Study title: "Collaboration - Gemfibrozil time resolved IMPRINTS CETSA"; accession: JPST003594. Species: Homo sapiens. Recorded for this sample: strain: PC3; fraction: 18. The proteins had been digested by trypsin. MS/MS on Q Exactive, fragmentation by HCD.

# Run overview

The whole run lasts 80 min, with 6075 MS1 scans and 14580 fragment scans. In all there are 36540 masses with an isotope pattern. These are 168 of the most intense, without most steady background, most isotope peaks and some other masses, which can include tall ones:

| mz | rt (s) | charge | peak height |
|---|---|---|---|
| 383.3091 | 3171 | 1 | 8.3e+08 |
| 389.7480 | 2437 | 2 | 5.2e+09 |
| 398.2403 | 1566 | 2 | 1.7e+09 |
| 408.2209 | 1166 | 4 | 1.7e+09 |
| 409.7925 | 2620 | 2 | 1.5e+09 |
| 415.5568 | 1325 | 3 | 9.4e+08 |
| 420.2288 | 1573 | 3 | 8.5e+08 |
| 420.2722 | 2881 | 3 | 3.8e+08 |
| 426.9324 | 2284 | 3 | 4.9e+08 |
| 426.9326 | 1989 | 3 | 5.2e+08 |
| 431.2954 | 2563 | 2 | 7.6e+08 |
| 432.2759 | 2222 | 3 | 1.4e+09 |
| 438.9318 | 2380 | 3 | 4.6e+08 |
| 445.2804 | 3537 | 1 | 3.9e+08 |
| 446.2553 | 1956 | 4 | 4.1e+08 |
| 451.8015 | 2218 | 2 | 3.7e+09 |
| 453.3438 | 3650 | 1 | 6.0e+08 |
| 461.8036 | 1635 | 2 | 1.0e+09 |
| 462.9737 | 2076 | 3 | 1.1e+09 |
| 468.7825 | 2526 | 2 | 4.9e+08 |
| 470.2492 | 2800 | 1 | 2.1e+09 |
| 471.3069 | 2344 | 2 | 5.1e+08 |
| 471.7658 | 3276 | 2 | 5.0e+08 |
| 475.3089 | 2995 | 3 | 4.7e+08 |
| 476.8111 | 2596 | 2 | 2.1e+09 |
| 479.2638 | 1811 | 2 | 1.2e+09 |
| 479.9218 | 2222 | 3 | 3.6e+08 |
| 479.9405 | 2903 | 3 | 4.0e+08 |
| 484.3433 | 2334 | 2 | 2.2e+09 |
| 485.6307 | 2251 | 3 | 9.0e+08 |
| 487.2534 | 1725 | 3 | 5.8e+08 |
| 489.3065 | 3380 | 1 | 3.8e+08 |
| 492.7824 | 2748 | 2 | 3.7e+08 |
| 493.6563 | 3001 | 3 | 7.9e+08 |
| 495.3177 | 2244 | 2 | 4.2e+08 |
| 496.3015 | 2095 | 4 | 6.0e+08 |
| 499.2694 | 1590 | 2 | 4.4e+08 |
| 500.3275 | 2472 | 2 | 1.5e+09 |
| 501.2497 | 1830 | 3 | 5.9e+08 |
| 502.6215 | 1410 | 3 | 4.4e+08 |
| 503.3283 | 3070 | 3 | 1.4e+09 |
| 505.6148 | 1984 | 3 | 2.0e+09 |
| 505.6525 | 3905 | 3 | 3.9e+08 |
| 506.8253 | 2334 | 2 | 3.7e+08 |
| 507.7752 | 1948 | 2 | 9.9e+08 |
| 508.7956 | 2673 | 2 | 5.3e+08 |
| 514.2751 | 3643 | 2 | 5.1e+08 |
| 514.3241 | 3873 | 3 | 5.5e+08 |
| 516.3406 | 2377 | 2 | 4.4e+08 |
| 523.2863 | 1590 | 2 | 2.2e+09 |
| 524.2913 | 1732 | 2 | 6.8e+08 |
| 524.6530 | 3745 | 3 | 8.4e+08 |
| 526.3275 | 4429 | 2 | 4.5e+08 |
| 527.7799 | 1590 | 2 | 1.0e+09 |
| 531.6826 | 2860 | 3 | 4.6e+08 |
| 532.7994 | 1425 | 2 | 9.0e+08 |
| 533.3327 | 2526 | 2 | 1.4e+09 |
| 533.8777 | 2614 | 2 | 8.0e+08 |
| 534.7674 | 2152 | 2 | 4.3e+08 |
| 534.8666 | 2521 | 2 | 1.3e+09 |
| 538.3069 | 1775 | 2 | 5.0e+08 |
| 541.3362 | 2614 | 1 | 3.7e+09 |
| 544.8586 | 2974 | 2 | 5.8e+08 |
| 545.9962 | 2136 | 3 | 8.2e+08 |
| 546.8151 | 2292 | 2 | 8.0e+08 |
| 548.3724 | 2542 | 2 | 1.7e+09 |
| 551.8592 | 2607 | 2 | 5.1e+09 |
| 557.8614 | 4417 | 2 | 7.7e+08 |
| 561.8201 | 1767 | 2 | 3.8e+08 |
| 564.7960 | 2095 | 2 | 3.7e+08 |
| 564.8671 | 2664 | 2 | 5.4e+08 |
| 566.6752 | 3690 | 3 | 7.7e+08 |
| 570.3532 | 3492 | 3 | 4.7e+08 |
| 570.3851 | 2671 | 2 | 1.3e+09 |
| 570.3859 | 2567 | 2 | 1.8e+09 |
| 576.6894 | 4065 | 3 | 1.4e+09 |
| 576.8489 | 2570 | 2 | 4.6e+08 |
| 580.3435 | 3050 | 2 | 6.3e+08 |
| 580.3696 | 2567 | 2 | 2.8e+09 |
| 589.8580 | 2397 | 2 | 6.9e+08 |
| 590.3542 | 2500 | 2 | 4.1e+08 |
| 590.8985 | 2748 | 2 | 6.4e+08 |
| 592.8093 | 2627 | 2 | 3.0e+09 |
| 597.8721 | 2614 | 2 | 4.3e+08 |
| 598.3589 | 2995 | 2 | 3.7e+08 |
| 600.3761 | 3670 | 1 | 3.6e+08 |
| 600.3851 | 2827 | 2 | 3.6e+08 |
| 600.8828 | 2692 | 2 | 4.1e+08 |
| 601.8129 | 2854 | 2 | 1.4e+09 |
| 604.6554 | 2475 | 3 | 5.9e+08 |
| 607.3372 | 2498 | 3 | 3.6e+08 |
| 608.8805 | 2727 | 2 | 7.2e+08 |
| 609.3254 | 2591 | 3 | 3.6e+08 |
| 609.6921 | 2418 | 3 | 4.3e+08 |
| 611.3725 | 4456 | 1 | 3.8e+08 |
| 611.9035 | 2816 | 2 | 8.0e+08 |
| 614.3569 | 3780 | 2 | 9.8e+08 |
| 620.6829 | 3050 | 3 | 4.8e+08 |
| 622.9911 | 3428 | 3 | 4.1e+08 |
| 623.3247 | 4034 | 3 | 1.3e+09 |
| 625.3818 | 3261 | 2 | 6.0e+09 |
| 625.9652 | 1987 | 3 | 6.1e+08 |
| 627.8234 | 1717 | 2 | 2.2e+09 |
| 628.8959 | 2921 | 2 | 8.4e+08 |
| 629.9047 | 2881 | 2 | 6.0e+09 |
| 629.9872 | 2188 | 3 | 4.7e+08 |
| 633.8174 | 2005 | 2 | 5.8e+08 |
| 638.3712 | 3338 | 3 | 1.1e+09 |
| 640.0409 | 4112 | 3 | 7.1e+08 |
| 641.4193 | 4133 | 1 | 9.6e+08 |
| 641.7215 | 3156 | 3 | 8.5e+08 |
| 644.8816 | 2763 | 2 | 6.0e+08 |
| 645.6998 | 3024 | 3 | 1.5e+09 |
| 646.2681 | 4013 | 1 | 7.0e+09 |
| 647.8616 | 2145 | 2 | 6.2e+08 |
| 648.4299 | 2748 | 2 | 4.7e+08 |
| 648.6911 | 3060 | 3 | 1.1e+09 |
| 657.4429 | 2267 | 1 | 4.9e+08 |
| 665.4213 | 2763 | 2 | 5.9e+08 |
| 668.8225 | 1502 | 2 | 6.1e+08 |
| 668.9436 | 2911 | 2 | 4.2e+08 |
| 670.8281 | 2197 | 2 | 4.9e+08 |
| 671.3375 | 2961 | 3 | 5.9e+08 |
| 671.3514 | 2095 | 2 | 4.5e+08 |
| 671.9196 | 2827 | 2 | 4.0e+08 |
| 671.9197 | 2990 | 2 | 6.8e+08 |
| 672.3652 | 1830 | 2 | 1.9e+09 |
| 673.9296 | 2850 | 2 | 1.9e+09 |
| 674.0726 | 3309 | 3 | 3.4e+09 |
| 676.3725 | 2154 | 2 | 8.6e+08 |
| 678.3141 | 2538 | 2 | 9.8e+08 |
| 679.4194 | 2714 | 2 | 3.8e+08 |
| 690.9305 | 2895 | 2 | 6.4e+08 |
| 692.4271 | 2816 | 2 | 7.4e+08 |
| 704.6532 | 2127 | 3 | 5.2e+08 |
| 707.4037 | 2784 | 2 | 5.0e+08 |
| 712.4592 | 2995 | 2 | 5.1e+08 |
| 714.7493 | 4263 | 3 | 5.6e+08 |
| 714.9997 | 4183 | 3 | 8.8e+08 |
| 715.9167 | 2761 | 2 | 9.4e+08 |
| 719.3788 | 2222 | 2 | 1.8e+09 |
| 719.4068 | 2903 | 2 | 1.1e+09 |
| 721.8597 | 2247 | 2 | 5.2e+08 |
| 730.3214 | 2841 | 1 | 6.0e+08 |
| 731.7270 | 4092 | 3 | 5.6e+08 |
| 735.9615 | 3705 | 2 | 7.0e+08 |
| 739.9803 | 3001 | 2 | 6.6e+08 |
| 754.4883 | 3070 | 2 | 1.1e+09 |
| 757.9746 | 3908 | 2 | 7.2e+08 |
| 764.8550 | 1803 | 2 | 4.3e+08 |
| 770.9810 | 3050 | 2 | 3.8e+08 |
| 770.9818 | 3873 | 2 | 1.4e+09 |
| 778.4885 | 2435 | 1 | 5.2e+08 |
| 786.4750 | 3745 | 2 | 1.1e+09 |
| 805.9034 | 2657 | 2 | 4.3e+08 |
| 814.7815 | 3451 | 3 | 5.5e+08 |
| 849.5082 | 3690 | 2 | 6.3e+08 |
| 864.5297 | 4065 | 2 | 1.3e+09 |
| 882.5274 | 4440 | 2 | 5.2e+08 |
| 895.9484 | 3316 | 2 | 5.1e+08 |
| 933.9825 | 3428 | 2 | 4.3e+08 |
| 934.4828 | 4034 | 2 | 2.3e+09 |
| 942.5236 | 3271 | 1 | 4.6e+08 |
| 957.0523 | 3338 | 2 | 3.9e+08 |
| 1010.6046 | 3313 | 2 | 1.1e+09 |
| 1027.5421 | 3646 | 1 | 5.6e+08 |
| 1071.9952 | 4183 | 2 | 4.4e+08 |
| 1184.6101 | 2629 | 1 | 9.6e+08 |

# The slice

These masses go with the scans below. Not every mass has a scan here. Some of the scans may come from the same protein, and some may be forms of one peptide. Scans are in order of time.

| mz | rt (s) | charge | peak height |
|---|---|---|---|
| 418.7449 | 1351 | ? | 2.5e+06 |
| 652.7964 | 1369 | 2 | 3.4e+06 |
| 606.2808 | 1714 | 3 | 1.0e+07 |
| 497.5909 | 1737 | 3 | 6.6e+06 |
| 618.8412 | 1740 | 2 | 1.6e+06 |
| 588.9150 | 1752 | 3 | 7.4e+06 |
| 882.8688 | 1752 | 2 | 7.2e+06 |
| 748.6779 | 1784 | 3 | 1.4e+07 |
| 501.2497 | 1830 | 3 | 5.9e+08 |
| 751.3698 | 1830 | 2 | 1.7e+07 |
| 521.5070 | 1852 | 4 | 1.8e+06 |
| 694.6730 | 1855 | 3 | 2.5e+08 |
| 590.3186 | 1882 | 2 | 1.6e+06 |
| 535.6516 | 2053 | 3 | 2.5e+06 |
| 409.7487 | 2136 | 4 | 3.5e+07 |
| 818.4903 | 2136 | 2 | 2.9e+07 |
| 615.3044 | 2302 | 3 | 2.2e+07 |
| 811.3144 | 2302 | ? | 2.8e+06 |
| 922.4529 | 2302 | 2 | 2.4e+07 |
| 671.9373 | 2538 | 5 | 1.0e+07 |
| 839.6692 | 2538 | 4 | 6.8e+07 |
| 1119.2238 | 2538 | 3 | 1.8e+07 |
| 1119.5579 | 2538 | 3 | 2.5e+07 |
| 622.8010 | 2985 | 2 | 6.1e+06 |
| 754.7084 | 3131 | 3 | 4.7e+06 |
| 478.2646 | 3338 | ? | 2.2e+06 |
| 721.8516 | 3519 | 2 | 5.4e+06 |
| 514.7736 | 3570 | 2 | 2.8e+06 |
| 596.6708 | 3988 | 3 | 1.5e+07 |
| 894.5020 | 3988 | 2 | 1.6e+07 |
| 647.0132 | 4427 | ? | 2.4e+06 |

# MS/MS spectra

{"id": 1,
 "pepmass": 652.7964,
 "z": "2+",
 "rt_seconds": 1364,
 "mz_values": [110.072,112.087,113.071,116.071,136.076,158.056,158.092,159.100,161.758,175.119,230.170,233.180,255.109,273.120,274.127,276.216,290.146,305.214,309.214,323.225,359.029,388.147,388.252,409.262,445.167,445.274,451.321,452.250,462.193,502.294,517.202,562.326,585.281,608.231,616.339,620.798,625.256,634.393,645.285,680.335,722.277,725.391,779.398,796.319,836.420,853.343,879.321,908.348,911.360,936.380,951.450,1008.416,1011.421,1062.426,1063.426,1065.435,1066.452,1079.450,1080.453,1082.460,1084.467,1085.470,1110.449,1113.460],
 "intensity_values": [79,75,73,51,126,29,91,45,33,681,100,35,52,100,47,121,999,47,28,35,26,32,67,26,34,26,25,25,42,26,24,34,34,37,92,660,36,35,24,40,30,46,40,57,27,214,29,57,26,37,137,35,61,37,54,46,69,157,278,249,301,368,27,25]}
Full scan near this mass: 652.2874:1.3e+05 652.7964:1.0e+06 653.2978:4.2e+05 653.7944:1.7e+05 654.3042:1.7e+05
Matched peaks: 290.146 (y2) | 175.119 (y1) | 620.798 (precursor-CH4SO^2) | 853.343 (y8) | 951.450 (b7-CH4SO) | 136.076 (immonium Y) | 273.120 (y2-NH3) | 616.339 (b4-CH4SO) | 158.092 (y1-NH3) | 112.087 (immonium R-NH3) | 796.319 (y7) | 305.214 (whole tag) | 462.193 (y4) | 680.335 (b4) | 779.398 (b5-CH4SO) | 608.231 (y5-NH3) | 625.256 (y5) | 445.167 (y4-NH3) | 388.147 (y3-NH3) | 722.277 (y6-NH3) | 836.420 (b6-CH4SO) | 445.274 (b2-CH4SO) | 502.294 (b3-CH4SO) | 452.250 (b1)
Candidates, best first: {"[TMTpro]-M[Oxidation]GGNYGDDR": "high"}
From: RNA-binding protein FUS (FUS, P35637)

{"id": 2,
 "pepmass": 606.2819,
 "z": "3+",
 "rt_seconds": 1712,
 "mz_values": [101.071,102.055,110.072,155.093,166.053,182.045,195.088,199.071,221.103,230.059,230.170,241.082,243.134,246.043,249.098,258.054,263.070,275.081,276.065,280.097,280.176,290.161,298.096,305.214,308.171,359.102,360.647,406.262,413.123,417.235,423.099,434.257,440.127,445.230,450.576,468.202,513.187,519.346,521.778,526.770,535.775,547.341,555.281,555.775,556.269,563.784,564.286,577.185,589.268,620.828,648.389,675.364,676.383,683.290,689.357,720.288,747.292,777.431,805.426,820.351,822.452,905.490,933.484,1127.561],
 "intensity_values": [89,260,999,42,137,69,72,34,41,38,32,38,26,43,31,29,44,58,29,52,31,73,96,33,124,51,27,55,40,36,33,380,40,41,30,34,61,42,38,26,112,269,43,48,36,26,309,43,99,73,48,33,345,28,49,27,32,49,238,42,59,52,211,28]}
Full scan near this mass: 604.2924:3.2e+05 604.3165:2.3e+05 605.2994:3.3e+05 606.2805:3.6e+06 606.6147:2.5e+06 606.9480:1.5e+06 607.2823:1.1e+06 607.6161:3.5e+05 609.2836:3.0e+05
Matched peaks: 110.072 (immonium H) | 434.257 (b1) | 676.383 (b3) | 564.286 (b7^2) | 547.341 (b2) | 102.055 (immonium E) | 805.426 (b4) | 933.484 (b5) | 166.053 (y1) | 308.171 (internal HGI) | 535.775 (b6^2) | 298.096 (internal HC[Carbamidomethyl]) | 101.071 (immonium Q) | 620.828 (b8^2) | 195.088 (internal HG) | 513.187 (y4-CH4SO) | 275.081 (internal C[Carbamidomethyl]N) | 406.262 (a1) | 905.490 (a5) | 280.097 (y2) | 689.357 (b9^2) | 777.431 (a4) | 648.389 (a3) | 555.775 (b7-NH3^2) | 263.070 (y2-NH3) | 555.281 (b7-H2O^2) | 577.185 (y4) | 519.346 (a2) | 820.351 (y7-CH4SO) | 445.230 (internal HGIH) | 440.127 (y3) | 468.202 (internal GIHC[Carbamidomethyl]) | 423.099 (y3-NH3) | 305.214 (whole tag) | 747.292 (y6) | 683.290 (y11-H2O^2) | 1127.561 (b7) | 243.134 (internal LE) | 526.770 (b6-H2O^2)
Candidates, best first: {"[TMTpro]-ELEEQHGIHC[Carbamidomethyl]NM[Oxidation]": "high"}
From: Transaldolase (TALDO1, P37837)

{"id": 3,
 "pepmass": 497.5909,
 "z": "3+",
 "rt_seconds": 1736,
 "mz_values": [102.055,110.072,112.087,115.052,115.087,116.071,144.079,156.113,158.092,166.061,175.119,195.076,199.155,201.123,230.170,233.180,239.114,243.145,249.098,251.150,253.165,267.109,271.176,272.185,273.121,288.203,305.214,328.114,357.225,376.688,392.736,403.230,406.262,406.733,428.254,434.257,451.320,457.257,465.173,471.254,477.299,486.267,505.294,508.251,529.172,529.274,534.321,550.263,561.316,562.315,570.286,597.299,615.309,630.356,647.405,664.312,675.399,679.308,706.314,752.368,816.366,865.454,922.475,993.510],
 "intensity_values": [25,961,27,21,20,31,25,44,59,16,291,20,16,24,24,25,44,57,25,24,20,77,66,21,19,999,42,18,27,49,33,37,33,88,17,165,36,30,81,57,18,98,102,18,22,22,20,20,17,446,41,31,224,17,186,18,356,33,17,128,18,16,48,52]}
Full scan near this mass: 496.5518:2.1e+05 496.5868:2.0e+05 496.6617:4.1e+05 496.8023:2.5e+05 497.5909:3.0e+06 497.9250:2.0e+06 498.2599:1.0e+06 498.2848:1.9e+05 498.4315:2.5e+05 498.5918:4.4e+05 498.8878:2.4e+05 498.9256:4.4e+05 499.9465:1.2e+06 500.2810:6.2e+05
Matched peaks: 288.203 (y2) | 110.072 (immonium H) | 562.315 (b3) | 675.399 (b4) | 175.119 (y1) | 615.309 (y5-CH4SO) | 647.405 (a4) | 434.257 (b1) | 752.368 (y6-CH4SO) | 505.294 (b2) | 486.267 (y4-CH4SO) | 406.733 (b5^2) | 267.109 (internal HE) | 271.176 (y2-NH3) | 158.092 (y1-NH3) | 471.254 (b6^2) | 993.510 (y9-CH4SO) | 922.475 (y8-CH4SO) | 239.114 (internal HE-CO) | 305.214 (whole tag) | 403.230 (y3) | 406.262 (a1) | 679.308 (y5) | 112.087 (immonium R-NH3) | 249.098 (internal HE-H2O) | 102.055 (immonium E) | 251.150 (internal LH) | 529.172 (internal HEM[Oxidation]D) | 550.263 (y4) | 534.321 (a3) | 477.299 (a2) | 816.366 (y6) | 865.454 (y7-CH4SO)
Candidates, best first: {"[TMTpro]-EAGLHEM[Oxidation]DIR": "high"}
From: Filamin-A (FLNA, P21333)

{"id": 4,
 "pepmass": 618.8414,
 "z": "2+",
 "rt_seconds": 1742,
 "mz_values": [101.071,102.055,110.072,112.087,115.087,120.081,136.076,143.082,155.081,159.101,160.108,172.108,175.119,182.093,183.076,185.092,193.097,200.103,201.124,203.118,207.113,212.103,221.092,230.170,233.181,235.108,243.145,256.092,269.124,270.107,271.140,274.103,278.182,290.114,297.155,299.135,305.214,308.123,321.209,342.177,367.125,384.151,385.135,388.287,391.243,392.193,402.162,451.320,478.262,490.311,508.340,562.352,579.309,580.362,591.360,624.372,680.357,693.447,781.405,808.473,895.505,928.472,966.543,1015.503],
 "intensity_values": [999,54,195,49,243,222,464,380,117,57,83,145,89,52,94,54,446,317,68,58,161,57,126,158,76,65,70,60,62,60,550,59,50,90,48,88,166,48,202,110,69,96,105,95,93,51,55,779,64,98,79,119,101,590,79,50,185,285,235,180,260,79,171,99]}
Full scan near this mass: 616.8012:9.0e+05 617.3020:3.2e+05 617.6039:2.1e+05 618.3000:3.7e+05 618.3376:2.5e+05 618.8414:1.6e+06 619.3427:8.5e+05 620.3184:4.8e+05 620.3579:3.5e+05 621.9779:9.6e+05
Matched peaks: 101.071 (immonium Q) | 451.320 (y1) | 580.362 (y2) | 271.140 (b3) | 143.082 (b2) | 693.447 (y3) | 895.505 (y5) | 115.087 (a2) | 808.473 (y4) | 966.543 (y6) | 305.214 (whole tag) | 562.352 (y2-H2O) | 342.177 (b4) | 243.145 (a3) | 256.092 (internal ASD-H2O) | 274.103 (internal ASD) | 402.162 (internal QASD) | 102.055 (immonium E)
Candidates, best first: {"AAQASDLEK[TMTpro]": "high"}
From: Transaldolase (TALDO1, P37837)

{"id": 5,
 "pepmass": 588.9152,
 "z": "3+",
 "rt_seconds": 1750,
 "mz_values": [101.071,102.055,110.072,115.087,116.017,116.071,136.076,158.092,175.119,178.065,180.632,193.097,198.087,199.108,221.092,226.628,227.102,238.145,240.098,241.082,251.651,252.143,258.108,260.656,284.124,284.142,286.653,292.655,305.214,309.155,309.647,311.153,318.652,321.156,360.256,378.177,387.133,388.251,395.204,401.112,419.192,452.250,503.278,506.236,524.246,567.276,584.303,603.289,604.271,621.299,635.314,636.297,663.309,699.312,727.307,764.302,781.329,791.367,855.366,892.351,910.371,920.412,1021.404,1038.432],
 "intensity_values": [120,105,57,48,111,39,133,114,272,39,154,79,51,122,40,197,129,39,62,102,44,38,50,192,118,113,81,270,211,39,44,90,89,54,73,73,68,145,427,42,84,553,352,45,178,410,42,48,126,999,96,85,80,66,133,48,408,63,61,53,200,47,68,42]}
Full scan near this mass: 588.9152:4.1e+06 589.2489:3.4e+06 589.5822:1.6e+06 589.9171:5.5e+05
Matched peaks: 621.299 (y5) | 452.250 (b1) | 395.204 (y3) | 567.276 (b2) | 781.329 (y6) | 503.278 (b2-CH4SO) | 175.119 (y1) | 305.214 (whole tag) | 910.371 (y7) | 524.246 (y4) | 727.307 (b3) | 136.076 (immonium Y) | 227.102 (internal PE) | 604.271 (y5-NH3) | 199.108 (internal PE-CO) | 101.071 (immonium Q) | 284.124 (internal PEG) | 158.092 (y1-NH3) | 102.055 (immonium E) | 311.153 (y5^2) | 663.309 (b3-CH4SO) | 193.097 (internal GY-CO) | 378.177 (y3-NH3) | 387.133 (internal EC[Carbamidomethyl]P) | 1021.404 (y8-NH3) | 699.312 (a3) | 791.367 (b4-CH4SO) | 240.098 (internal QE-H2O) | 855.366 (b4) | 321.156 (y2-NH3) | 258.108 (internal QE) | 603.289 (y5-H2O) | 764.302 (y6-NH3) | 920.412 (b5-CH4SO) | 506.236 (y4-H2O) | 1038.432 (y8) | 221.092 (internal GY)
Candidates, best first: {"[TMTpro]-M[Oxidation]DC[Carbamidomethyl]QEC[Carbamidomethyl]PEGYR": "high"}
From: Filamin-A (FLNA, P21333)

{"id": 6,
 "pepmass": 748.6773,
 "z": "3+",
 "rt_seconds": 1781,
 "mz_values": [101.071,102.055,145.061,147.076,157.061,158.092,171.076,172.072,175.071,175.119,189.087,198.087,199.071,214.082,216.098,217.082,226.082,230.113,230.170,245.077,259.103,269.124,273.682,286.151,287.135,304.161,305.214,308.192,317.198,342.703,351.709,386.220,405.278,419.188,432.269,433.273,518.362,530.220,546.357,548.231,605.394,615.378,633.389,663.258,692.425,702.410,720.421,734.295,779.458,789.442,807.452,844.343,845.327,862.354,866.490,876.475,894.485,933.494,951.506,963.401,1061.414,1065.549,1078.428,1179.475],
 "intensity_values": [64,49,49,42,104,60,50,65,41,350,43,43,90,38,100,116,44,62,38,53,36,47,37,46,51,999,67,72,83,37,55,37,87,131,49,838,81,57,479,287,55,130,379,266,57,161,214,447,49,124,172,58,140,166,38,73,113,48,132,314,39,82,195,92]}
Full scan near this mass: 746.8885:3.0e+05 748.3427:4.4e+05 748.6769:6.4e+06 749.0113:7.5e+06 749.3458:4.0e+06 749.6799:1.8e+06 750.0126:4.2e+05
Matched peaks: 304.161 (y2) | 433.273 (b1) | 546.357 (b2) | 734.295 (y6) | 633.389 (b3) | 175.119 (y1) | 963.401 (y8) | 548.231 (y4) | 663.258 (y5) | 720.421 (b4) | 1078.428 (y9) | 807.452 (b5) | 862.354 (y7) | 702.410 (b4-H2O) | 845.327 (y7-NH3) | 951.506 (b7) | 419.188 (y3) | 615.378 (b3-H2O) | 789.442 (b5-H2O) | 217.082 (internal TD) | 894.485 (b6) | 157.061 (internal SS-H2O) | 216.098 (internal NT) | 1179.475 (y10) | 199.071 (internal TD-H2O) | 405.278 (a1) | 1065.549 (b8) | 518.362 (a2) | 876.475 (b6-H2O) | 305.214 (whole tag) | 172.072 (internal GN) | 101.071 (immonium Q) | 230.113 (internal TQ) | 158.092 (y1-NH3) | 844.343 (y7-H2O) | 692.425 (a4) | 530.220 (y4-H2O) | 605.394 (a3) | 245.077 (internal DE) | 287.135 (y2-NH3) | 102.055 (immonium E) | 779.458 (a5) | 145.061 (internal SG) | 933.494 (b7-H2O) | 286.151 (y2-H2O) | 198.087 (internal NT-H2O) | 189.087 (internal TD-CO) | 147.076 (internal SS-CO) | 175.071 (internal SS) | 866.490 (a6) | 259.103 (internal SGN)
Candidates, best first: {"[TMTpro]-QLSSSSGNTDTQADEDER": "high"}
From: CAP-Gly domain-containing linker protein 1 (CLIP1, P30622)

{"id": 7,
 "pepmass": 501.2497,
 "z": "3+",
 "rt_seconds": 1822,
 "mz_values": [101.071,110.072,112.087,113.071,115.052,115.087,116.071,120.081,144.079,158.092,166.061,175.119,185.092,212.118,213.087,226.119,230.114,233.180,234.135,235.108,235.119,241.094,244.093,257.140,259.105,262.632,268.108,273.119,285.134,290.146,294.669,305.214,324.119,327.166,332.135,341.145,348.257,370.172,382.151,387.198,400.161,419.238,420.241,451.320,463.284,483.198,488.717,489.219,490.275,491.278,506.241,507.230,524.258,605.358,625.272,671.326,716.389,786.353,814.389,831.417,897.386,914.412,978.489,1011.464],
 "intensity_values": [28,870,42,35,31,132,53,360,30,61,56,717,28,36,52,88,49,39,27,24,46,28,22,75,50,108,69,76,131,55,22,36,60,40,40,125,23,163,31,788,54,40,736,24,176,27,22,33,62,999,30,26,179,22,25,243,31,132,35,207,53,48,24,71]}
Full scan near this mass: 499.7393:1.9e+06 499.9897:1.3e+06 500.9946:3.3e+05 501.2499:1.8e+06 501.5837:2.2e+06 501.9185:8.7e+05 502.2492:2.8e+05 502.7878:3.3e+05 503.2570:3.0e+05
Matched peaks: 491.278 (b2) | 110.072 (immonium H) | 387.198 (y3) | 420.241 (b1) | 175.119 (y1) | 120.081 (immonium F) | 671.326 (y5) | 831.417 (b5) | 524.258 (y4) | 463.284 (a2) | 370.172 (y3-NH3) | 786.353 (y6) | 285.134 (internal FH) | 341.145 (internal PQD) | 262.632 (y4^2) | 226.119 (internal PQ) | 273.119 (y2-NH3) | 257.140 (internal FH-CO) | 1011.464 (y8) | 158.092 (y1-NH3) | 290.146 (y2) | 400.161 (internal DFH) | 897.386 (y7-NH3) | 213.087 (internal PD) | 914.412 (y7) | 235.119 (internal HP) | 112.087 (immonium R-NH3) | 305.214 (whole tag) | 814.389 (b5-NH3) | 716.389 (b4) | 506.241 (y8^2) | 101.071 (immonium Q) | 185.092 (internal PD-CO) | 507.230 (y4-NH3) | 625.272 (internal PQDFH) | 978.489 (b6) | 244.093 (internal QD)
Candidates, best first: {"[TMTpro]-DAPQDFHPDR": "high"}
From: Filamin-A (FLNA, P21333)

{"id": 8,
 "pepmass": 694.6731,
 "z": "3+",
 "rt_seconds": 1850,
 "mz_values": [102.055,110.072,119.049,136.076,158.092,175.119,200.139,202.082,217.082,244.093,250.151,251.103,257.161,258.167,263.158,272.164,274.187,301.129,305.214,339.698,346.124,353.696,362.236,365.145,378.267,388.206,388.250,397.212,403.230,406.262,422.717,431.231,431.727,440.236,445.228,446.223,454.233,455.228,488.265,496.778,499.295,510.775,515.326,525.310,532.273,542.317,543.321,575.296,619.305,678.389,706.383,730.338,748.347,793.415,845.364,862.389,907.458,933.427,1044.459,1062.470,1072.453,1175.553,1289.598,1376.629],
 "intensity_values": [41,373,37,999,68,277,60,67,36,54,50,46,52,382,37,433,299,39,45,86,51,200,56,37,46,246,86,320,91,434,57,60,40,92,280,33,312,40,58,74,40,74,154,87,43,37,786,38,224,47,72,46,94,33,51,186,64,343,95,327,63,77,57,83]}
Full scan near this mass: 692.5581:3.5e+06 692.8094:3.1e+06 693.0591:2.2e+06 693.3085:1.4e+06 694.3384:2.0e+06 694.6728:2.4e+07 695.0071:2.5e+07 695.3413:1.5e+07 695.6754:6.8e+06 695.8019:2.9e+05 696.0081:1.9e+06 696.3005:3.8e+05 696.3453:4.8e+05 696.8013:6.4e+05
Matched peaks: 136.076 (immonium Y) | 543.321 (b2) | 406.262 (b1) | 272.164 (b2^2) | 110.072 (immonium H) | 933.427 (y8) | 1062.470 (y9) | 397.212 (b4^2) | 454.233 (b5^2) | 274.187 (y2) | 445.228 (b5-H2O^2) | 175.119 (y1) | 388.206 (b4-H2O^2) | 619.305 (y5) | 353.696 (b3^2) | 862.389 (y7) | 515.326 (a2) | 1044.459 (y9-H2O) | 748.347 (y6) | 403.230 (y3) | 525.310 (b2-H2O) | 1376.629 (y12) | 1175.553 (y10) | 510.775 (b6^2) | 706.383 (b3) | 158.092 (y1-NH3) | 202.082 (internal SN) | 907.458 (b5) | 1289.598 (y11) | 244.093 (internal NE) | 257.161 (y2-NH3) | 845.364 (y7-NH3) | 346.124 (internal ESE) | 678.389 (a3) | 251.103 (internal YS) | 378.267 (a1) | 730.338 (y6-H2O) | 305.214 (whole tag) | 532.273 (y4) | 102.055 (immonium E) | 301.129 (internal HY) | 575.296 (b7^2) | 365.145 (internal YSN) | 263.158 (b2-H2O^2) | 217.082 (internal ES) | 793.415 (b4)
Candidates, best first: {"[TMTpro]-THYSNIEANESEEVR": "high"}
From: Calpain small subunit 1 (CAPNS1, P04632)

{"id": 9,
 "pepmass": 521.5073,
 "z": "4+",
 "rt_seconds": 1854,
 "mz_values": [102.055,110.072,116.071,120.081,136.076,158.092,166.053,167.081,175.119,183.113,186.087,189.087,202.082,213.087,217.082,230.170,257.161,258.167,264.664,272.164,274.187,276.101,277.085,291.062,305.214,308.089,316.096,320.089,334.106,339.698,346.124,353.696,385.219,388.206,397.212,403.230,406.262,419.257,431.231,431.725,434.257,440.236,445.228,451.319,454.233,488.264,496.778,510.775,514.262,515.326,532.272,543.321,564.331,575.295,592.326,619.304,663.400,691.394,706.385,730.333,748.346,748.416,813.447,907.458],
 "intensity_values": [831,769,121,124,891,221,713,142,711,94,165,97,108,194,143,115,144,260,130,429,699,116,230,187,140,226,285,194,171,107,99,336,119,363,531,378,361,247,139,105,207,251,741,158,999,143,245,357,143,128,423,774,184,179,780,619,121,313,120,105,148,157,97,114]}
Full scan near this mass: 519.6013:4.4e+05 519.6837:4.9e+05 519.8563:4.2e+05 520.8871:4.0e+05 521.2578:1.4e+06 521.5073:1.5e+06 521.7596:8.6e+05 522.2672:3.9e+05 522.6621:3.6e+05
Matched peaks: 454.233 (b5^2) | 136.076 (immonium Y) | 102.055 (immonium E) | 543.321 (b2) | 110.072 (immonium H) | 445.228 (b5-H2O^2) | 175.119 (y1) | 274.187 (y2) | 619.304 (y5) | 397.212 (b4^2) | 272.164 (b2^2) | 532.272 (y4) | 403.230 (y3) | 388.206 (b4-H2O^2) | 406.262 (b1) | 510.775 (b6^2) | 353.696 (b3^2) | 158.092 (y1-NH3) | 575.295 (b7^2) | 186.087 (internal AN) | 748.346 (y6) | 257.161 (y2-NH3) | 514.262 (y4-H2O) | 217.082 (internal ES) | 305.214 (whole tag) | 515.326 (a2) | 706.385 (b3) | 385.219 (y3-H2O) | 907.458 (b5) | 202.082 (internal SN) | 730.333 (y6-H2O) | 346.124 (internal ESE) | 189.087 (internal ES-CO)
Candidates, best first: {"[TMTpro]-THYSNIEANESEEVR selected as M+1": "high"}
From: Calpain small subunit 1 (CAPNS1, P04632)

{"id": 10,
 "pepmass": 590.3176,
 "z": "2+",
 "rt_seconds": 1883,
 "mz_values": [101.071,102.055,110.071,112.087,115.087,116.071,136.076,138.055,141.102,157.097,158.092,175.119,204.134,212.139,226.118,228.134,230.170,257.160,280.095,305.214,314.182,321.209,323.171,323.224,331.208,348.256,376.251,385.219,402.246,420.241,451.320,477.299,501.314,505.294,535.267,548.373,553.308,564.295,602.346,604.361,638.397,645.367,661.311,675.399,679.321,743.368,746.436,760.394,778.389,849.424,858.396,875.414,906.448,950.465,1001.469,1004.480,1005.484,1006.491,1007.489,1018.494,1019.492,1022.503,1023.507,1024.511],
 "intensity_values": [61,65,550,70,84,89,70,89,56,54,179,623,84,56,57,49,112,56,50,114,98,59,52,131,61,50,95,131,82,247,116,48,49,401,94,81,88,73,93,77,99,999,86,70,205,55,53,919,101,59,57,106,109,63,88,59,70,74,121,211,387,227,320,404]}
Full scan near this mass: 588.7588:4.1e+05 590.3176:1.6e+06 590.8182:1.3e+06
Matched peaks: 645.367 (y7) | 760.394 (y8) | 175.119 (y1) | 420.241 (b1) | 679.321 (b4) | 158.092 (y1-NH3) | 385.219 (y4-NH3) | 305.214 (whole tag) | 906.448 (b7) | 778.389 (b5) | 314.182 (y3-NH3) | 535.267 (b2) | 661.311 (b4-H2O) | 402.246 (y4) | 564.295 (a3) | 112.087 (immonium R-NH3) | 331.208 (y3) | 849.424 (b6) | 257.160 (y2-NH3) | 743.368 (y8-NH3) | 157.097 (internal GV) | 501.314 (y5) | 228.134 (internal VAG)
Candidates, best first: {"[TMTpro]-N[Deamidated]DGSVAGVR": "high"}
From: CAP-Gly domain-containing linker protein 1 (CLIP1, P30622)

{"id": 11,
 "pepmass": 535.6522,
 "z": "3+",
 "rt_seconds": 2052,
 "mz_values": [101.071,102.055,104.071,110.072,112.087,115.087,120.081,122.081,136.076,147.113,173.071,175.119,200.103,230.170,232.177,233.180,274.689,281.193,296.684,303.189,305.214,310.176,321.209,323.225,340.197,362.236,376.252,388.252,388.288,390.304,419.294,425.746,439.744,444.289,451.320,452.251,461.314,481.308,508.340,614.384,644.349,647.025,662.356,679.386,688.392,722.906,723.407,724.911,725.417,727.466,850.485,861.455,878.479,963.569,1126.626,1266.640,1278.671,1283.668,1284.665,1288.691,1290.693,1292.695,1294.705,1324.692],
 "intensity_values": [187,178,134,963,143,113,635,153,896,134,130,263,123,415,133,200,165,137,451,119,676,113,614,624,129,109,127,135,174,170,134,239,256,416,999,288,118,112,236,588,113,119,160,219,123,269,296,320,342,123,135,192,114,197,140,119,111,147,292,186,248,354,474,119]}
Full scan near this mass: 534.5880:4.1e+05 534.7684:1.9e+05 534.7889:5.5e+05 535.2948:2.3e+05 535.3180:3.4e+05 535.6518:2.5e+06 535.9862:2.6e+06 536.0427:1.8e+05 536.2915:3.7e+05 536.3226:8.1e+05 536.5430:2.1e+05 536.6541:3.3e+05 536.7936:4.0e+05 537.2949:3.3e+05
Matched peaks: 451.320 (y1) | 136.076 (immonium Y) | 305.214 (whole tag) | 614.384 (y2) | 439.744 (b4^2) | 679.386 (b2) | 861.455 (b4-NH3) | 101.071 (immonium Q) | 662.356 (b2-NH3) | 112.087 (immonium R-NH3) | 850.485 (a4) | 340.197 (b2^2) | 727.466 (y3) | 461.314 (b1) | 878.479 (b4)
Candidates, best first: {"[TMTpro]-RW[Dioxidation]QAIYK[TMTpro]": "fairly high"}
From: Calpain small subunit 1 (CAPNS1, P04632)

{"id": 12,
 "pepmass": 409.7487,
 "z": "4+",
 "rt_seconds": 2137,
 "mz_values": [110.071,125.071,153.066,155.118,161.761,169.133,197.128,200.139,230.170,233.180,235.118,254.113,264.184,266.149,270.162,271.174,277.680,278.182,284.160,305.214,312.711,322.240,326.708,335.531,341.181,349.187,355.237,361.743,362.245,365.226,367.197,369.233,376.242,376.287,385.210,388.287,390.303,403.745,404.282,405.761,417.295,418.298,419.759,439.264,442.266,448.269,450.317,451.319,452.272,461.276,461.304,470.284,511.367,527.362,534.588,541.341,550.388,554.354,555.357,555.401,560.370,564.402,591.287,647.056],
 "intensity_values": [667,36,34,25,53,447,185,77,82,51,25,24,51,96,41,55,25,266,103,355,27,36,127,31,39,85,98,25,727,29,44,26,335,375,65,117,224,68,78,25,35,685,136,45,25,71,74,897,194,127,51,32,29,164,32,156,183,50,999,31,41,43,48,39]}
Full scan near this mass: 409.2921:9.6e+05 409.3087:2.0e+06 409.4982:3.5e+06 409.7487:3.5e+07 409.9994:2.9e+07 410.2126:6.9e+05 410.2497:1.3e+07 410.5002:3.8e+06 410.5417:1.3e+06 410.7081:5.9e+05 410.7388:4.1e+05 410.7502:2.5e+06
Matched peaks: 555.357 (b2) | 451.319 (y1) | 418.298 (b1) | 110.071 (immonium H) | 169.133 (internal PV-CO) | 305.214 (whole tag) | 376.242 (b4^2) | 278.182 (b2^2) | 390.303 (a1) | 197.128 (internal PV) | 550.388 (y2) | 527.362 (a2) | 419.759 (b5^2) | 461.276 (b6-H2O^2) | 326.708 (b3^2) | 284.160 (internal PVS) | 266.149 (internal PVS-H2O) | 385.210 (internal PVST) | 470.284 (b6^2) | 235.118 (internal HP)
Candidates, best first: {"[TMTpro]-IHPVSTM[Oxidation]VK[TMTpro]": "high"}
From: L-lactate dehydrogenase B chain (LDHB, P07195)

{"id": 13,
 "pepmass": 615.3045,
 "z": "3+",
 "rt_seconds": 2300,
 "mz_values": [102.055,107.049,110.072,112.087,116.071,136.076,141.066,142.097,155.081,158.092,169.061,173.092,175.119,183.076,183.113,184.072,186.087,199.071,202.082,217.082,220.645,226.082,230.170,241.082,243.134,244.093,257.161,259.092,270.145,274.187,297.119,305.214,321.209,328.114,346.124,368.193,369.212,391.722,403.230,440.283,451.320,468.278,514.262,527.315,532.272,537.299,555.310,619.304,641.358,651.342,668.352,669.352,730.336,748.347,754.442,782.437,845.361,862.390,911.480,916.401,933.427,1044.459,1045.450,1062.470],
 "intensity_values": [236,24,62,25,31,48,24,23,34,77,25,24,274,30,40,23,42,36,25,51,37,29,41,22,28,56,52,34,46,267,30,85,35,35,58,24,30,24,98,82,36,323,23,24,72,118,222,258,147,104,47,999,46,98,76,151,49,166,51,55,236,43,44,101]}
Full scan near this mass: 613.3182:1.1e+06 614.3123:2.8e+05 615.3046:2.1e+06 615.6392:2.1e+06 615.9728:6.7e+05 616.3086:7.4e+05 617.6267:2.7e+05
Relative to scan 8, the neutral mass is about 238.11 Da lighter. Recurring here: scan 8's y2, y3, y4, y5, y6, y7, y8 and y9. Moved by the same mass: that scan's b3 to 468.278 (b1 here), b4 to 555.310 (b2 here), b5 to 669.352 (b3 here).
Matched peaks: 669.352 (b3) | 468.278 (b1) | 175.119 (y1) | 274.187 (y2) | 619.304 (y5) | 102.055 (immonium E) | 933.427 (y8) | 555.310 (b2) | 862.390 (y7) | 782.437 (b4) | 641.358 (a3) | 537.299 (b2-H2O) | 651.342 (b3-H2O) | 1062.470 (y9) | 748.347 (y6) | 403.230 (y3) | 305.214 (whole tag) | 440.283 (a1) | 158.092 (y1-NH3) | 754.442 (a4) | 532.272 (y4) | 346.124 (internal ESE) | 244.093 (internal NE) | 916.401 (y8-NH3) | 257.161 (y2-NH3) | 217.082 (internal ES) | 911.480 (b5) | 845.361 (y7-NH3) | 136.076 (immonium Y) | 730.336 (y6-H2O) | 1045.450 (y9-NH3) | 1044.459 (y9-H2O) | 186.087 (internal AN) | 199.071 (internal ES-H2O) | 328.114 (internal ESE-H2O) | 259.092 (internal EE) | 226.082 (internal NE-H2O) | 243.134 (internal IE) | 112.087 (immonium R-NH3) | 202.082 (internal SN) | 527.315 (a2) | 184.072 (internal SN-H2O) | 514.262 (y4-H2O) | 241.082 (internal EE-H2O)
Candidates, best first: {"[TMTpro]-YSNIEANESEEVR": "high"}
From: Calpain small subunit 1 (CAPNS1, P04632)

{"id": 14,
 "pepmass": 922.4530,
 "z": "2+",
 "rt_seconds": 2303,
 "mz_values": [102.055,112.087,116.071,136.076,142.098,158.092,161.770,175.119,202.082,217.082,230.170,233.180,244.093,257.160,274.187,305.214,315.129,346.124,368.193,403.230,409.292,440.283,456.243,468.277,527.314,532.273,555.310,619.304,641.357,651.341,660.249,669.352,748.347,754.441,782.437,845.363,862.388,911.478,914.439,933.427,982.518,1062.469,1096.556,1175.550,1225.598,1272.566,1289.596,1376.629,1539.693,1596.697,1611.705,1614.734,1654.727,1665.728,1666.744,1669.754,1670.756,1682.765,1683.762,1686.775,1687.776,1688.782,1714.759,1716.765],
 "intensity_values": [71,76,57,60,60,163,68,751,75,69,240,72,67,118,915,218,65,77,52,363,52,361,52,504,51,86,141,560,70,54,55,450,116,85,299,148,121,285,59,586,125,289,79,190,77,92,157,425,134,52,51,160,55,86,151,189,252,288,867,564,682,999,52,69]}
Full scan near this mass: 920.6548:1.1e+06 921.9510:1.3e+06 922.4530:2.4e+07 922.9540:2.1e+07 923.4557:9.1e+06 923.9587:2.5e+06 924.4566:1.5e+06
Same neutral mass as scan 13, at another charge and at about the same time. The peaks in common include scan 13's y2, y3, y4, y5, y6, y7, y8 and y9.
Matched peaks: 274.187 (y2) | 175.119 (y1) | 933.427 (y8) | 619.304 (y5) | 468.277 (b1) | 669.352 (b3) | 1376.629 (y12) | 403.230 (y3) | 440.283 (a1) | 782.437 (b4) | 1062.469 (y9) | 911.478 (b5) | 305.214 (whole tag) | 1175.550 (y10) | 158.092 (y1-NH3) | 1289.596 (y11) | 845.363 (y7-NH3) | 555.310 (b2) | 982.518 (b6) | 862.388 (y7) | 257.160 (y2-NH3) | 748.347 (y6) | 1272.566 (y11-NH3) | 532.273 (y4) | 754.441 (a4) | 1096.556 (b7) | 1225.598 (b8) | 346.124 (internal ESE) | 112.087 (immonium R-NH3) | 202.082 (internal SN) | 102.055 (immonium E) | 641.357 (a3) | 217.082 (internal ES) | 244.093 (internal NE) | 315.129 (internal EAN) | 136.076 (immonium Y) | 651.341 (b3-H2O) | 527.314 (a2)
Candidates, best first: {"[TMTpro]-YSNIEANESEEVR": "high"}
From: Calpain small subunit 1 (CAPNS1, P04632)

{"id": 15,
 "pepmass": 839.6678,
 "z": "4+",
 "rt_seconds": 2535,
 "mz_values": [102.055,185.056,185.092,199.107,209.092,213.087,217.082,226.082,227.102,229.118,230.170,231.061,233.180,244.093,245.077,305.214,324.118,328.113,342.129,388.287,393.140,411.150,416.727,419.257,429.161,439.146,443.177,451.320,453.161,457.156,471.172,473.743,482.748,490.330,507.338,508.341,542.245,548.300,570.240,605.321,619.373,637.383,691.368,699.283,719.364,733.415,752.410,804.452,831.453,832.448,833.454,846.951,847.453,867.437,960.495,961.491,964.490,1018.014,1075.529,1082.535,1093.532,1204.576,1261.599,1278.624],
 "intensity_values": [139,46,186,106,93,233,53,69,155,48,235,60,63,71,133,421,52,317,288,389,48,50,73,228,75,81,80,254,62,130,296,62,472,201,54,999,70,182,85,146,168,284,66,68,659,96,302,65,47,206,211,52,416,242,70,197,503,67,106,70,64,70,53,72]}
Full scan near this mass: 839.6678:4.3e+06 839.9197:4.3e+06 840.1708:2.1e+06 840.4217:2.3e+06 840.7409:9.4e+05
Matched peaks: 508.341 (y2) | 719.364 (b4) | 964.490 (y6) | 482.748 (y6^2) | 305.214 (whole tag) | 847.453 (b10^2) | 328.113 (internal PDD) | 752.410 (y4) | 471.172 (internal PEDE) | 342.129 (internal PED) | 637.383 (y3) | 451.320 (y1) | 867.437 (y5) | 213.087 (internal PD) | 419.257 (b1) | 833.454 (b5 isotope) | 832.448 (b5) | 490.330 (y2-H2O) | 961.491 (b6) | 185.092 (internal PD-CO) | 548.300 (b2) | 619.373 (y3-H2O) | 227.102 (internal PE) | 605.321 (b3) | 102.055 (immonium E) | 245.077 (internal ED) | 457.156 (internal EPDD) | 1075.529 (b7) | 199.107 (internal PE-CO) | 733.415 (internal NEGK[TMTpro]) | 209.092 (internal PE-H2O) | 570.240 (internal PEDEV) | 244.093 (internal EN) | 960.495 (b12^2) | 1082.535 (b14^2) | 1204.576 (b8) | 226.082 (internal EN-H2O) | 699.283 (internal PEDEVE) | 1018.014 (b13^2) | 691.368 (a4) | 804.452 (a5) | 1093.532 (y7) | 473.743 (y6-H2O^2) | 231.061 (internal DD) | 217.082 (internal ED-CO) | 1261.599 (b9) | 324.118 (internal PED-H2O) | 229.118 (internal EV)
Candidates, best first: {"[TMTpro]-NEGNLENEGK[TMTpro]PEDEVEPDDEGK[TMTpro]": "high"}
From: Transcription elongation factor A protein-like 3 (TCEAL3, Q969E4) (or a close relative)

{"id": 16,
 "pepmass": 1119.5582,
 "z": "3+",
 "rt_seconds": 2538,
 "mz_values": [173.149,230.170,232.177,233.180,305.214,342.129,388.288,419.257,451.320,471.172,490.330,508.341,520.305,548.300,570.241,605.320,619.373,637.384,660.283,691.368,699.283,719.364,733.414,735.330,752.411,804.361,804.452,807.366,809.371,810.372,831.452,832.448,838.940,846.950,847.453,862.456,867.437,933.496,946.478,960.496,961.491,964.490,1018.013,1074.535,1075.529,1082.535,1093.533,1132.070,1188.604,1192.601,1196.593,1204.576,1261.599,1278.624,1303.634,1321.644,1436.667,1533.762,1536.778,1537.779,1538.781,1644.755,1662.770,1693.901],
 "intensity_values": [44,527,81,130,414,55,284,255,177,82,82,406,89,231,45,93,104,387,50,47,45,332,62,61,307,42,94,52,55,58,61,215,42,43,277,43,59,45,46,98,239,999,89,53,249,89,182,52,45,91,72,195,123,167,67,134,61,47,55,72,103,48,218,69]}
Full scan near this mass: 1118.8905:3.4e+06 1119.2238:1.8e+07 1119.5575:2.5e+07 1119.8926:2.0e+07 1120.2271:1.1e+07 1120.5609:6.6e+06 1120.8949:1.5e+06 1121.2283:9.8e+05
Matched peaks: 964.490 (y6) | 305.214 (whole tag) | 508.341 (y2) | 637.384 (y3) | 719.364 (b4) | 752.411 (y4) | 847.453 (b10^2) | 419.257 (b1) | 1075.529 (b7) | 961.491 (b6) | 548.300 (b2) | 1662.770 (y12) | 832.448 (b5) | 1204.576 (b8) | 1093.533 (y7) | 451.320 (y1) | 1321.644 (y9) | 1261.599 (b9) | 619.373 (y3-H2O) | 960.496 (b12^2) | 804.452 (a5) | 605.320 (b3) | 1192.601 (y8) | 1018.013 (b13^2) | 1082.535 (b14^2) | 520.305 (a2) | 471.172 (internal PEDE) | 490.330 (y2-H2O) | 1196.593 (b16^2) | 1693.901 (b10) | 1303.634 (y9-H2O) | 733.414 (internal NEGK[TMTpro]) | 1436.667 (y10) | 867.437 (y5) | 342.129 (internal PED) | 1132.070 (b15^2) | 1644.755 (y12-H2O) | 691.368 (a4) | 946.478 (y6-H2O) | 570.241 (internal PEDEV) | 933.496 (a6) | 699.283 (internal PEDEVE) | 838.940 (b10-NH3^2)
Candidates, best first: {"[TMTpro]-NEGNLENEGK[TMTpro]PEDEVEPDDEGK[TMTpro] selected as M+1": "high"}
From: Transcription elongation factor A protein-like 3 (TCEAL3, Q969E4) (or a close relative)

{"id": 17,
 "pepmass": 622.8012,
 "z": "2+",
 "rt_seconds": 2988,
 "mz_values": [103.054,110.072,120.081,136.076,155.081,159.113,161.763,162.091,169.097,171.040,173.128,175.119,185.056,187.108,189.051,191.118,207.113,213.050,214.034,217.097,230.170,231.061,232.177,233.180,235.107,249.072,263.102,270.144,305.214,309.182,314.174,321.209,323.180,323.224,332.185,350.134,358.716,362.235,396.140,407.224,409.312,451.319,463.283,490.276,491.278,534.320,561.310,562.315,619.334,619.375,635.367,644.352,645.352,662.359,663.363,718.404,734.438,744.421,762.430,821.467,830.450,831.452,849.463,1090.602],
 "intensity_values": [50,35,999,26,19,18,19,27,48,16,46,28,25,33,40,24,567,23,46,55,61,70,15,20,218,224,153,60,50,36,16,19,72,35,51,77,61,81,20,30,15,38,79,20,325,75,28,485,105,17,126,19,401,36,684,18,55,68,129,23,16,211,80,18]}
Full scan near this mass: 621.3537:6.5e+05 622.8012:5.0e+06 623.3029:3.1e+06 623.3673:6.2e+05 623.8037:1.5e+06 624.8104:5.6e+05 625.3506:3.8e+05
Matched peaks: 120.081 (immonium F) | 663.363 (b4) | 207.113 (internal SF-CO) | 562.315 (b3) | 645.352 (b4-H2O) | 491.278 (b2) | 249.072 (y2) | 235.107 (internal SF) | 831.452 (b6-H2O) | 263.102 (internal FD) | 762.430 (b5) | 635.367 (a4) | 362.235 (b1) | 849.463 (b6) | 463.283 (a2) | 350.134 (internal SFD) | 534.320 (a3) | 231.061 (y2-H2O) | 744.421 (b5-H2O) | 734.438 (a5) | 217.097 (internal SF-H2O) | 305.214 (whole tag) | 169.097 (internal VS-H2O) | 187.108 (internal VS) | 821.467 (a6) | 396.140 (y3) | 159.113 (internal VS-CO)
Candidates, best first: {"[TMTpro]-GEATVSFDD": "high"}
From: RNA-binding protein FUS (FUS, P35637) (or a close relative)

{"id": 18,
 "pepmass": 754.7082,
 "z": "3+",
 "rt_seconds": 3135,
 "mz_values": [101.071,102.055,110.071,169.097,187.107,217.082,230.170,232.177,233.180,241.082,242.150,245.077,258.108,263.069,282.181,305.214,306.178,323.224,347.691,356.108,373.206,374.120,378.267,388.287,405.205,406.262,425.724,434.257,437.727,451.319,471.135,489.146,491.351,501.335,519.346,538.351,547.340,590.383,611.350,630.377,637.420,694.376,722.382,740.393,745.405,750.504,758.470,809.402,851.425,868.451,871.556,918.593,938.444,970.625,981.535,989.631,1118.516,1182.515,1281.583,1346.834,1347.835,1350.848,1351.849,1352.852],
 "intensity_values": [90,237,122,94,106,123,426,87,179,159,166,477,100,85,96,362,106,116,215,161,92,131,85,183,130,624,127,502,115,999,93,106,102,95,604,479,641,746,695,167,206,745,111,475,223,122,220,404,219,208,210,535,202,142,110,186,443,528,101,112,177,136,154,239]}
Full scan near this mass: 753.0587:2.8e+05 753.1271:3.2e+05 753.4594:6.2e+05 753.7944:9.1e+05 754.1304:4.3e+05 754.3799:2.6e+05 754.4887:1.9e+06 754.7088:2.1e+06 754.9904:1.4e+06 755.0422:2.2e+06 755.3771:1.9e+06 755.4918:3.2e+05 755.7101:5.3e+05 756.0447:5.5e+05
Matched peaks: 451.319 (y1) | 694.376 (b3) | 611.350 (y2) | 547.340 (b2) | 406.262 (a1) | 519.346 (a2) | 1182.515 (b7) | 434.257 (b1) | 245.077 (internal DE) | 740.393 (y3) | 1118.516 (b7-CH4SO) | 809.402 (b4) | 305.214 (whole tag) | 102.055 (immonium E) | 745.405 (b4-CH4SO) | 851.425 (y4-NH3) | 868.451 (y4) | 938.444 (b5) | 630.377 (b3-CH4SO) | 242.150 (internal LQ) | 356.108 (internal DEE-H2O) | 374.120 (internal DEE) | 425.724 (y4-H2O^2) | 217.082 (internal DE-CO) | 722.382 (y3-H2O) | 981.535 (y5) | 489.146 (internal DEED) | 306.178 (y2^2) | 1281.583 (b8) | 258.108 (internal QE) | 101.071 (immonium Q) | 263.069 (internal M[Oxidation]D)
Candidates, best first: {"[TMTpro]-ELM[Oxidation]DEEDVLQEC[Carbamidomethyl]K[TMTpro]": "high"}
From: Serine/threonine-protein phosphatase 6 regulatory subunit 3 (PPP6R3, Q5H9R7)
Probably mixed in: [TMTpro]-TIAPALVSK[TMTpro] [z=2] - 538.351 (y2) | 590.383 (b3) | 637.420 (y3) | 750.504 (y4) | 758.470 (b5) | 871.556 (b6) | 918.593 (y6) | 970.625 (b7) | 989.631 (y7)

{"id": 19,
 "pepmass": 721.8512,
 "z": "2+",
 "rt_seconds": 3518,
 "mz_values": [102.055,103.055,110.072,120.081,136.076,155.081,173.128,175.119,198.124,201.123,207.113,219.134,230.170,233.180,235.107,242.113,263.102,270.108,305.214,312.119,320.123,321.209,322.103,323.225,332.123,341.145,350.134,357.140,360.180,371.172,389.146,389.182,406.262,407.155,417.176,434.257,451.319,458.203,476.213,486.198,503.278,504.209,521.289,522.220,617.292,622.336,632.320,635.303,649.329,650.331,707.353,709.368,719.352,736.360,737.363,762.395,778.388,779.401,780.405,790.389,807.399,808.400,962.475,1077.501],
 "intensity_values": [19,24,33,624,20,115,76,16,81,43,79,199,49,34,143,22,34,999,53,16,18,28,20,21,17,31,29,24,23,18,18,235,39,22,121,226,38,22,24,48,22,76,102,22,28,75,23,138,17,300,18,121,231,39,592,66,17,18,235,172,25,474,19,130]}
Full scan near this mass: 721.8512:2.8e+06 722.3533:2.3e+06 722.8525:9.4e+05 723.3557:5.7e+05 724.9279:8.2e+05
Matched peaks: 270.108 (internal PGD) | 120.081 (immonium F) | 737.363 (b4) | 808.400 (b5) | 650.331 (b3) | 780.405 (a5) | 719.352 (b4-H2O) | 434.257 (b1) | 219.134 (y2) | 790.389 (b5-H2O) | 235.107 (internal FS) | 635.303 (y6) | 1077.501 (b8) | 417.176 (internal PGDF) | 709.368 (a4) | 155.081 (internal PG) | 521.289 (b2) | 207.113 (internal FS-CO) | 504.209 (internal PGDFS) | 622.336 (a3) | 305.214 (whole tag) | 201.123 (y2-H2O) | 406.262 (a1) | 263.102 (internal DF) | 341.145 (internal APGD) | 350.134 (internal DFS) | 617.292 (y6-H2O) | 632.320 (b3-H2O) | 407.155 (internal GDFS) | 503.278 (b2-H2O) | 102.055 (immonium E) | 962.475 (b7) | 320.123 (internal GDF) | 332.123 (internal DFS-H2O)
Candidates, best first: {"[TMTpro]-ESESAPGDFSL": "high"}
From: Growth factor receptor-bound protein 2 (GRB2, P62993)

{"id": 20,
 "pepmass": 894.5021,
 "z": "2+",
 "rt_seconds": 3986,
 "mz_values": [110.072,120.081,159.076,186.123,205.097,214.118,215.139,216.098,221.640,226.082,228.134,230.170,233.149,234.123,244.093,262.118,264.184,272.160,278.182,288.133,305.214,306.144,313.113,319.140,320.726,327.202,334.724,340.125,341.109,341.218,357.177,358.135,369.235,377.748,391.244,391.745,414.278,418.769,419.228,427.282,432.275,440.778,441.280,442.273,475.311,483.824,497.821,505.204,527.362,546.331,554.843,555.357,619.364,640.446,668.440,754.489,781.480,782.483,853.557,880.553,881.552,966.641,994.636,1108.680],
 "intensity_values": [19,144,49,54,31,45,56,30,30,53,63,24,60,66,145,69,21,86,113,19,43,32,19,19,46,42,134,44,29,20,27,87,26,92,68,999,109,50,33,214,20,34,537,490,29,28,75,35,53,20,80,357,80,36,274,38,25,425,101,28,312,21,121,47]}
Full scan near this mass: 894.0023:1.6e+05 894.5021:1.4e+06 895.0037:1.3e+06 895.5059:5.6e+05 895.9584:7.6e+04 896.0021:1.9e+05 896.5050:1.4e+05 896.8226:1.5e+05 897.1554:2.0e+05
Matched peaks: 442.273 (b1) | 782.483 (b4) | 555.357 (b2) | 881.552 (b5) | 668.440 (b3) | 244.093 (internal NE) | 120.081 (immonium F) | 994.636 (b6) | 414.278 (a1) | 853.557 (a5) | 358.135 (internal NEN) | 272.160 (y3-H2O) | 619.364 (b8^2) | 554.843 (b7^2) | 497.821 (b6^2) | 262.118 (internal NF) | 234.123 (internal NF-CO) | 228.134 (internal LN) | 233.149 (y2) | 215.139 (y2-H2O) | 186.123 (internal NV-CO) | 527.362 (a2) | 226.082 (internal NE-H2O) | 159.076 (internal GT) | 1108.680 (b7) | 214.118 (internal NV) | 340.125 (internal NEN-H2O) | 305.214 (whole tag) | 327.202 (internal LNV) | 754.489 (a4) | 640.446 (a3) | 505.204 (internal NENF) | 419.228 (y4-H2O) | 306.144 (internal FGT) | 205.097 (internal FG) | 216.098 (internal NE-CO) | 357.177 (internal INE) | 966.641 (a6) | 341.218 (internal LLN) | 546.331 (b7-NH3^2) | 288.133 (internal FGT-H2O) | 319.140 (internal NFG) | 110.072 (immonium H)
Candidates, best first: {"[TMTpro]-HLLNVINENFGTL": "high"}
From: Methionine aminopeptidase 2 (METAP2, P50579)

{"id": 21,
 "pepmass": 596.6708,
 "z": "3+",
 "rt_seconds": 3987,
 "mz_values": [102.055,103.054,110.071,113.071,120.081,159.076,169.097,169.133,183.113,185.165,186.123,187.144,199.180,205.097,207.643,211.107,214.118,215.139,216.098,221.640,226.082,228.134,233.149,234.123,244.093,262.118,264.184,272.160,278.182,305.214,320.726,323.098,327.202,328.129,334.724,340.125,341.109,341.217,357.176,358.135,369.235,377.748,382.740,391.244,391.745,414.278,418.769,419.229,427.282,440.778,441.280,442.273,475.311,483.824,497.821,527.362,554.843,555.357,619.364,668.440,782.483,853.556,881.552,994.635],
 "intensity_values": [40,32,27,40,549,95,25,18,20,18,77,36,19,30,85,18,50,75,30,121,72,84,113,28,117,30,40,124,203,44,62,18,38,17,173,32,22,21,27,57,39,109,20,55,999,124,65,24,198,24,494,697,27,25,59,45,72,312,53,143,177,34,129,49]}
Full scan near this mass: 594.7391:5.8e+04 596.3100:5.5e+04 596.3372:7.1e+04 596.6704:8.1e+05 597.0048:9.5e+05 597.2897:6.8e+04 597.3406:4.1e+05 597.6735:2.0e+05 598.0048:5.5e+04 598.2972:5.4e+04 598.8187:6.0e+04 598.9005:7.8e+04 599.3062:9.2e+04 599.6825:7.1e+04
Same neutral mass as scan 20, in a different charge state and at about the same time. The peaks in common include scan 20's b3, b4, b5, b6, b6^2, b7^2, b8^2 and y2.
Matched peaks: 391.745 (b4^2) | 442.273 (b1) | 120.081 (immonium F) | 441.280 (b5^2) | 555.357 (b2) | 278.182 (b2^2) | 782.483 (b4) | 334.724 (b3^2) | 668.440 (b3) | 881.552 (b5) | 414.278 (a1) | 272.160 (y3-H2O) | 221.640 (b1^2) | 244.093 (internal NE) | 233.149 (y2) | 159.076 (internal GT) | 228.134 (internal LN) | 186.123 (internal NV-CO) | 215.139 (y2-H2O) | 554.843 (b7^2) | 226.082 (internal NE-H2O) | 497.821 (b6^2) | 358.135 (internal NEN) | 619.364 (b8^2) | 214.118 (internal NV) | 994.635 (b6) | 527.362 (a2) | 305.214 (whole tag) | 102.055 (immonium E) | 327.202 (internal LNV) | 853.556 (a5) | 340.125 (internal NEN-H2O) | 262.118 (internal NF) | 216.098 (internal NE-CO) | 205.097 (internal FG) | 234.123 (internal NF-CO) | 357.176 (internal INE) | 110.071 (immonium H) | 419.229 (y4-H2O) | 341.217 (internal LLN) | 382.740 (b4-H2O^2)
Candidates, best first: {"[TMTpro]-HLLNVINENFGTL": "high"}
From: Methionine aminopeptidase 2 (METAP2, P50579)

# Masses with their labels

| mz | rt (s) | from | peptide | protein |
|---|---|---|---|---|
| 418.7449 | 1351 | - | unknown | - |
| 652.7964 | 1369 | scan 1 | [TMTpro]-M[Oxidation]GGNYGDDR | FUS |
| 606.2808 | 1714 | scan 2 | [TMTpro]-ELEEQHGIHC[Carbamidomethyl]NM[Oxidation] | TALDO1 |
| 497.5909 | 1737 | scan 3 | [TMTpro]-EAGLHEM[Oxidation]DIR | FLNA |
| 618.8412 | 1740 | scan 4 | AAQASDLEK[TMTpro] | TALDO1 |
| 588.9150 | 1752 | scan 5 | [TMTpro]-M[Oxidation]DC[Carbamidomethyl]QEC[Carbamidomethyl]PEGYR | FLNA |
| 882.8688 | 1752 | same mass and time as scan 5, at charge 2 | [TMTpro]-M[Oxidation]DC[Carbamidomethyl]QEC[Carbamidomethyl]PEGYR | FLNA |
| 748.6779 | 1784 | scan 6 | [TMTpro]-QLSSSSGNTDTQADEDER | CLIP1 |
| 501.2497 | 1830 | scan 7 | [TMTpro]-DAPQDFHPDR | FLNA |
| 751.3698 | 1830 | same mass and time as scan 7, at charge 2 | [TMTpro]-DAPQDFHPDR | FLNA |
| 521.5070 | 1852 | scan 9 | [TMTpro]-THYSNIEANESEEVR selected as M+1 | CAPNS1 |
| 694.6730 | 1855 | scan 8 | [TMTpro]-THYSNIEANESEEVR | CAPNS1 |
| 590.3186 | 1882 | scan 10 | [TMTpro]-N[Deamidated]DGSVAGVR | CLIP1 |
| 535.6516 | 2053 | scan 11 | [TMTpro]-RW[Dioxidation]QAIYK[TMTpro] | CAPNS1 |
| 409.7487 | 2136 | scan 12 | [TMTpro]-IHPVSTM[Oxidation]VK[TMTpro] | LDHB |
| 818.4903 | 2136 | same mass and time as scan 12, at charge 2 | [TMTpro]-IHPVSTM[Oxidation]VK[TMTpro] | LDHB |
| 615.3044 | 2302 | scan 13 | [TMTpro]-YSNIEANESEEVR | CAPNS1 |
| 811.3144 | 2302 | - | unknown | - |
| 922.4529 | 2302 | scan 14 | [TMTpro]-YSNIEANESEEVR | CAPNS1 |
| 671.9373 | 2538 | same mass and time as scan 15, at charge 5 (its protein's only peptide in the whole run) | [TMTpro]-NEGNLENEGK[TMTpro]PEDEVEPDDEGK[TMTpro] | TCEAL3 (or a close relative) (rests on one peptide) |
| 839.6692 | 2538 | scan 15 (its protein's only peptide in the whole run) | [TMTpro]-NEGNLENEGK[TMTpro]PEDEVEPDDEGK[TMTpro] | TCEAL3 (or a close relative) (rests on one peptide) |
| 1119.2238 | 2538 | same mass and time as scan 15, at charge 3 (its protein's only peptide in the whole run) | [TMTpro]-NEGNLENEGK[TMTpro]PEDEVEPDDEGK[TMTpro] | TCEAL3 (or a close relative) (rests on one peptide) |
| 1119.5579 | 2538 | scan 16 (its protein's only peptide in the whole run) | [TMTpro]-NEGNLENEGK[TMTpro]PEDEVEPDDEGK[TMTpro] selected as M+1 | TCEAL3 (or a close relative) (rests on one peptide) |
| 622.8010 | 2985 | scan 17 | [TMTpro]-GEATVSFDD | FUS (or a close relative) |
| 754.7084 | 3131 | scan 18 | [TMTpro]-ELM[Oxidation]DEEDVLQEC[Carbamidomethyl]K[TMTpro] | PPP6R3 |
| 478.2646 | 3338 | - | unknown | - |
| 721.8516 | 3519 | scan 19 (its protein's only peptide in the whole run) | [TMTpro]-ESESAPGDFSL | GRB2 (rests on one peptide) |
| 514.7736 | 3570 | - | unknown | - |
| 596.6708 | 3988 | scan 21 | [TMTpro]-HLLNVINENFGTL | METAP2 |
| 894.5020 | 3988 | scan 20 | [TMTpro]-HLLNVINENFGTL | METAP2 |
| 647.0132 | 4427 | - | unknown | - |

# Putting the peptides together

- Scans 1 and 17: 2 peptides of RNA-binding protein FUS (FUS, P35637). These scans cover residues 335-343 and 464-472 of its 526 residues. 1 of the peptides could also come from a close relative.
- Scans 2 and 4: 2 peptides of Transaldolase (TALDO1, P37837). These scans cover residues 155-166 and 278-286 of its 337 residues.
- Scans 3, 5 and 7: 3 peptides of Filamin-A (FLNA, P21333). These scans cover residues 665-674, 1836-1845 and 2474-2484 of its 2647 residues.
- Scans 6 and 10: 2 peptides of CAP-Gly domain-containing linker protein 1 (CLIP1, P30622). These scans cover residues 99-107 and 1300-1317 of its 1438 residues.
- Scans 8, 9, 11, 13 and 14: 3 peptides of Calpain small subunit 1 (CAPNS1, P04632). These scans cover residues 85-99 and 173-179 of its 268 residues.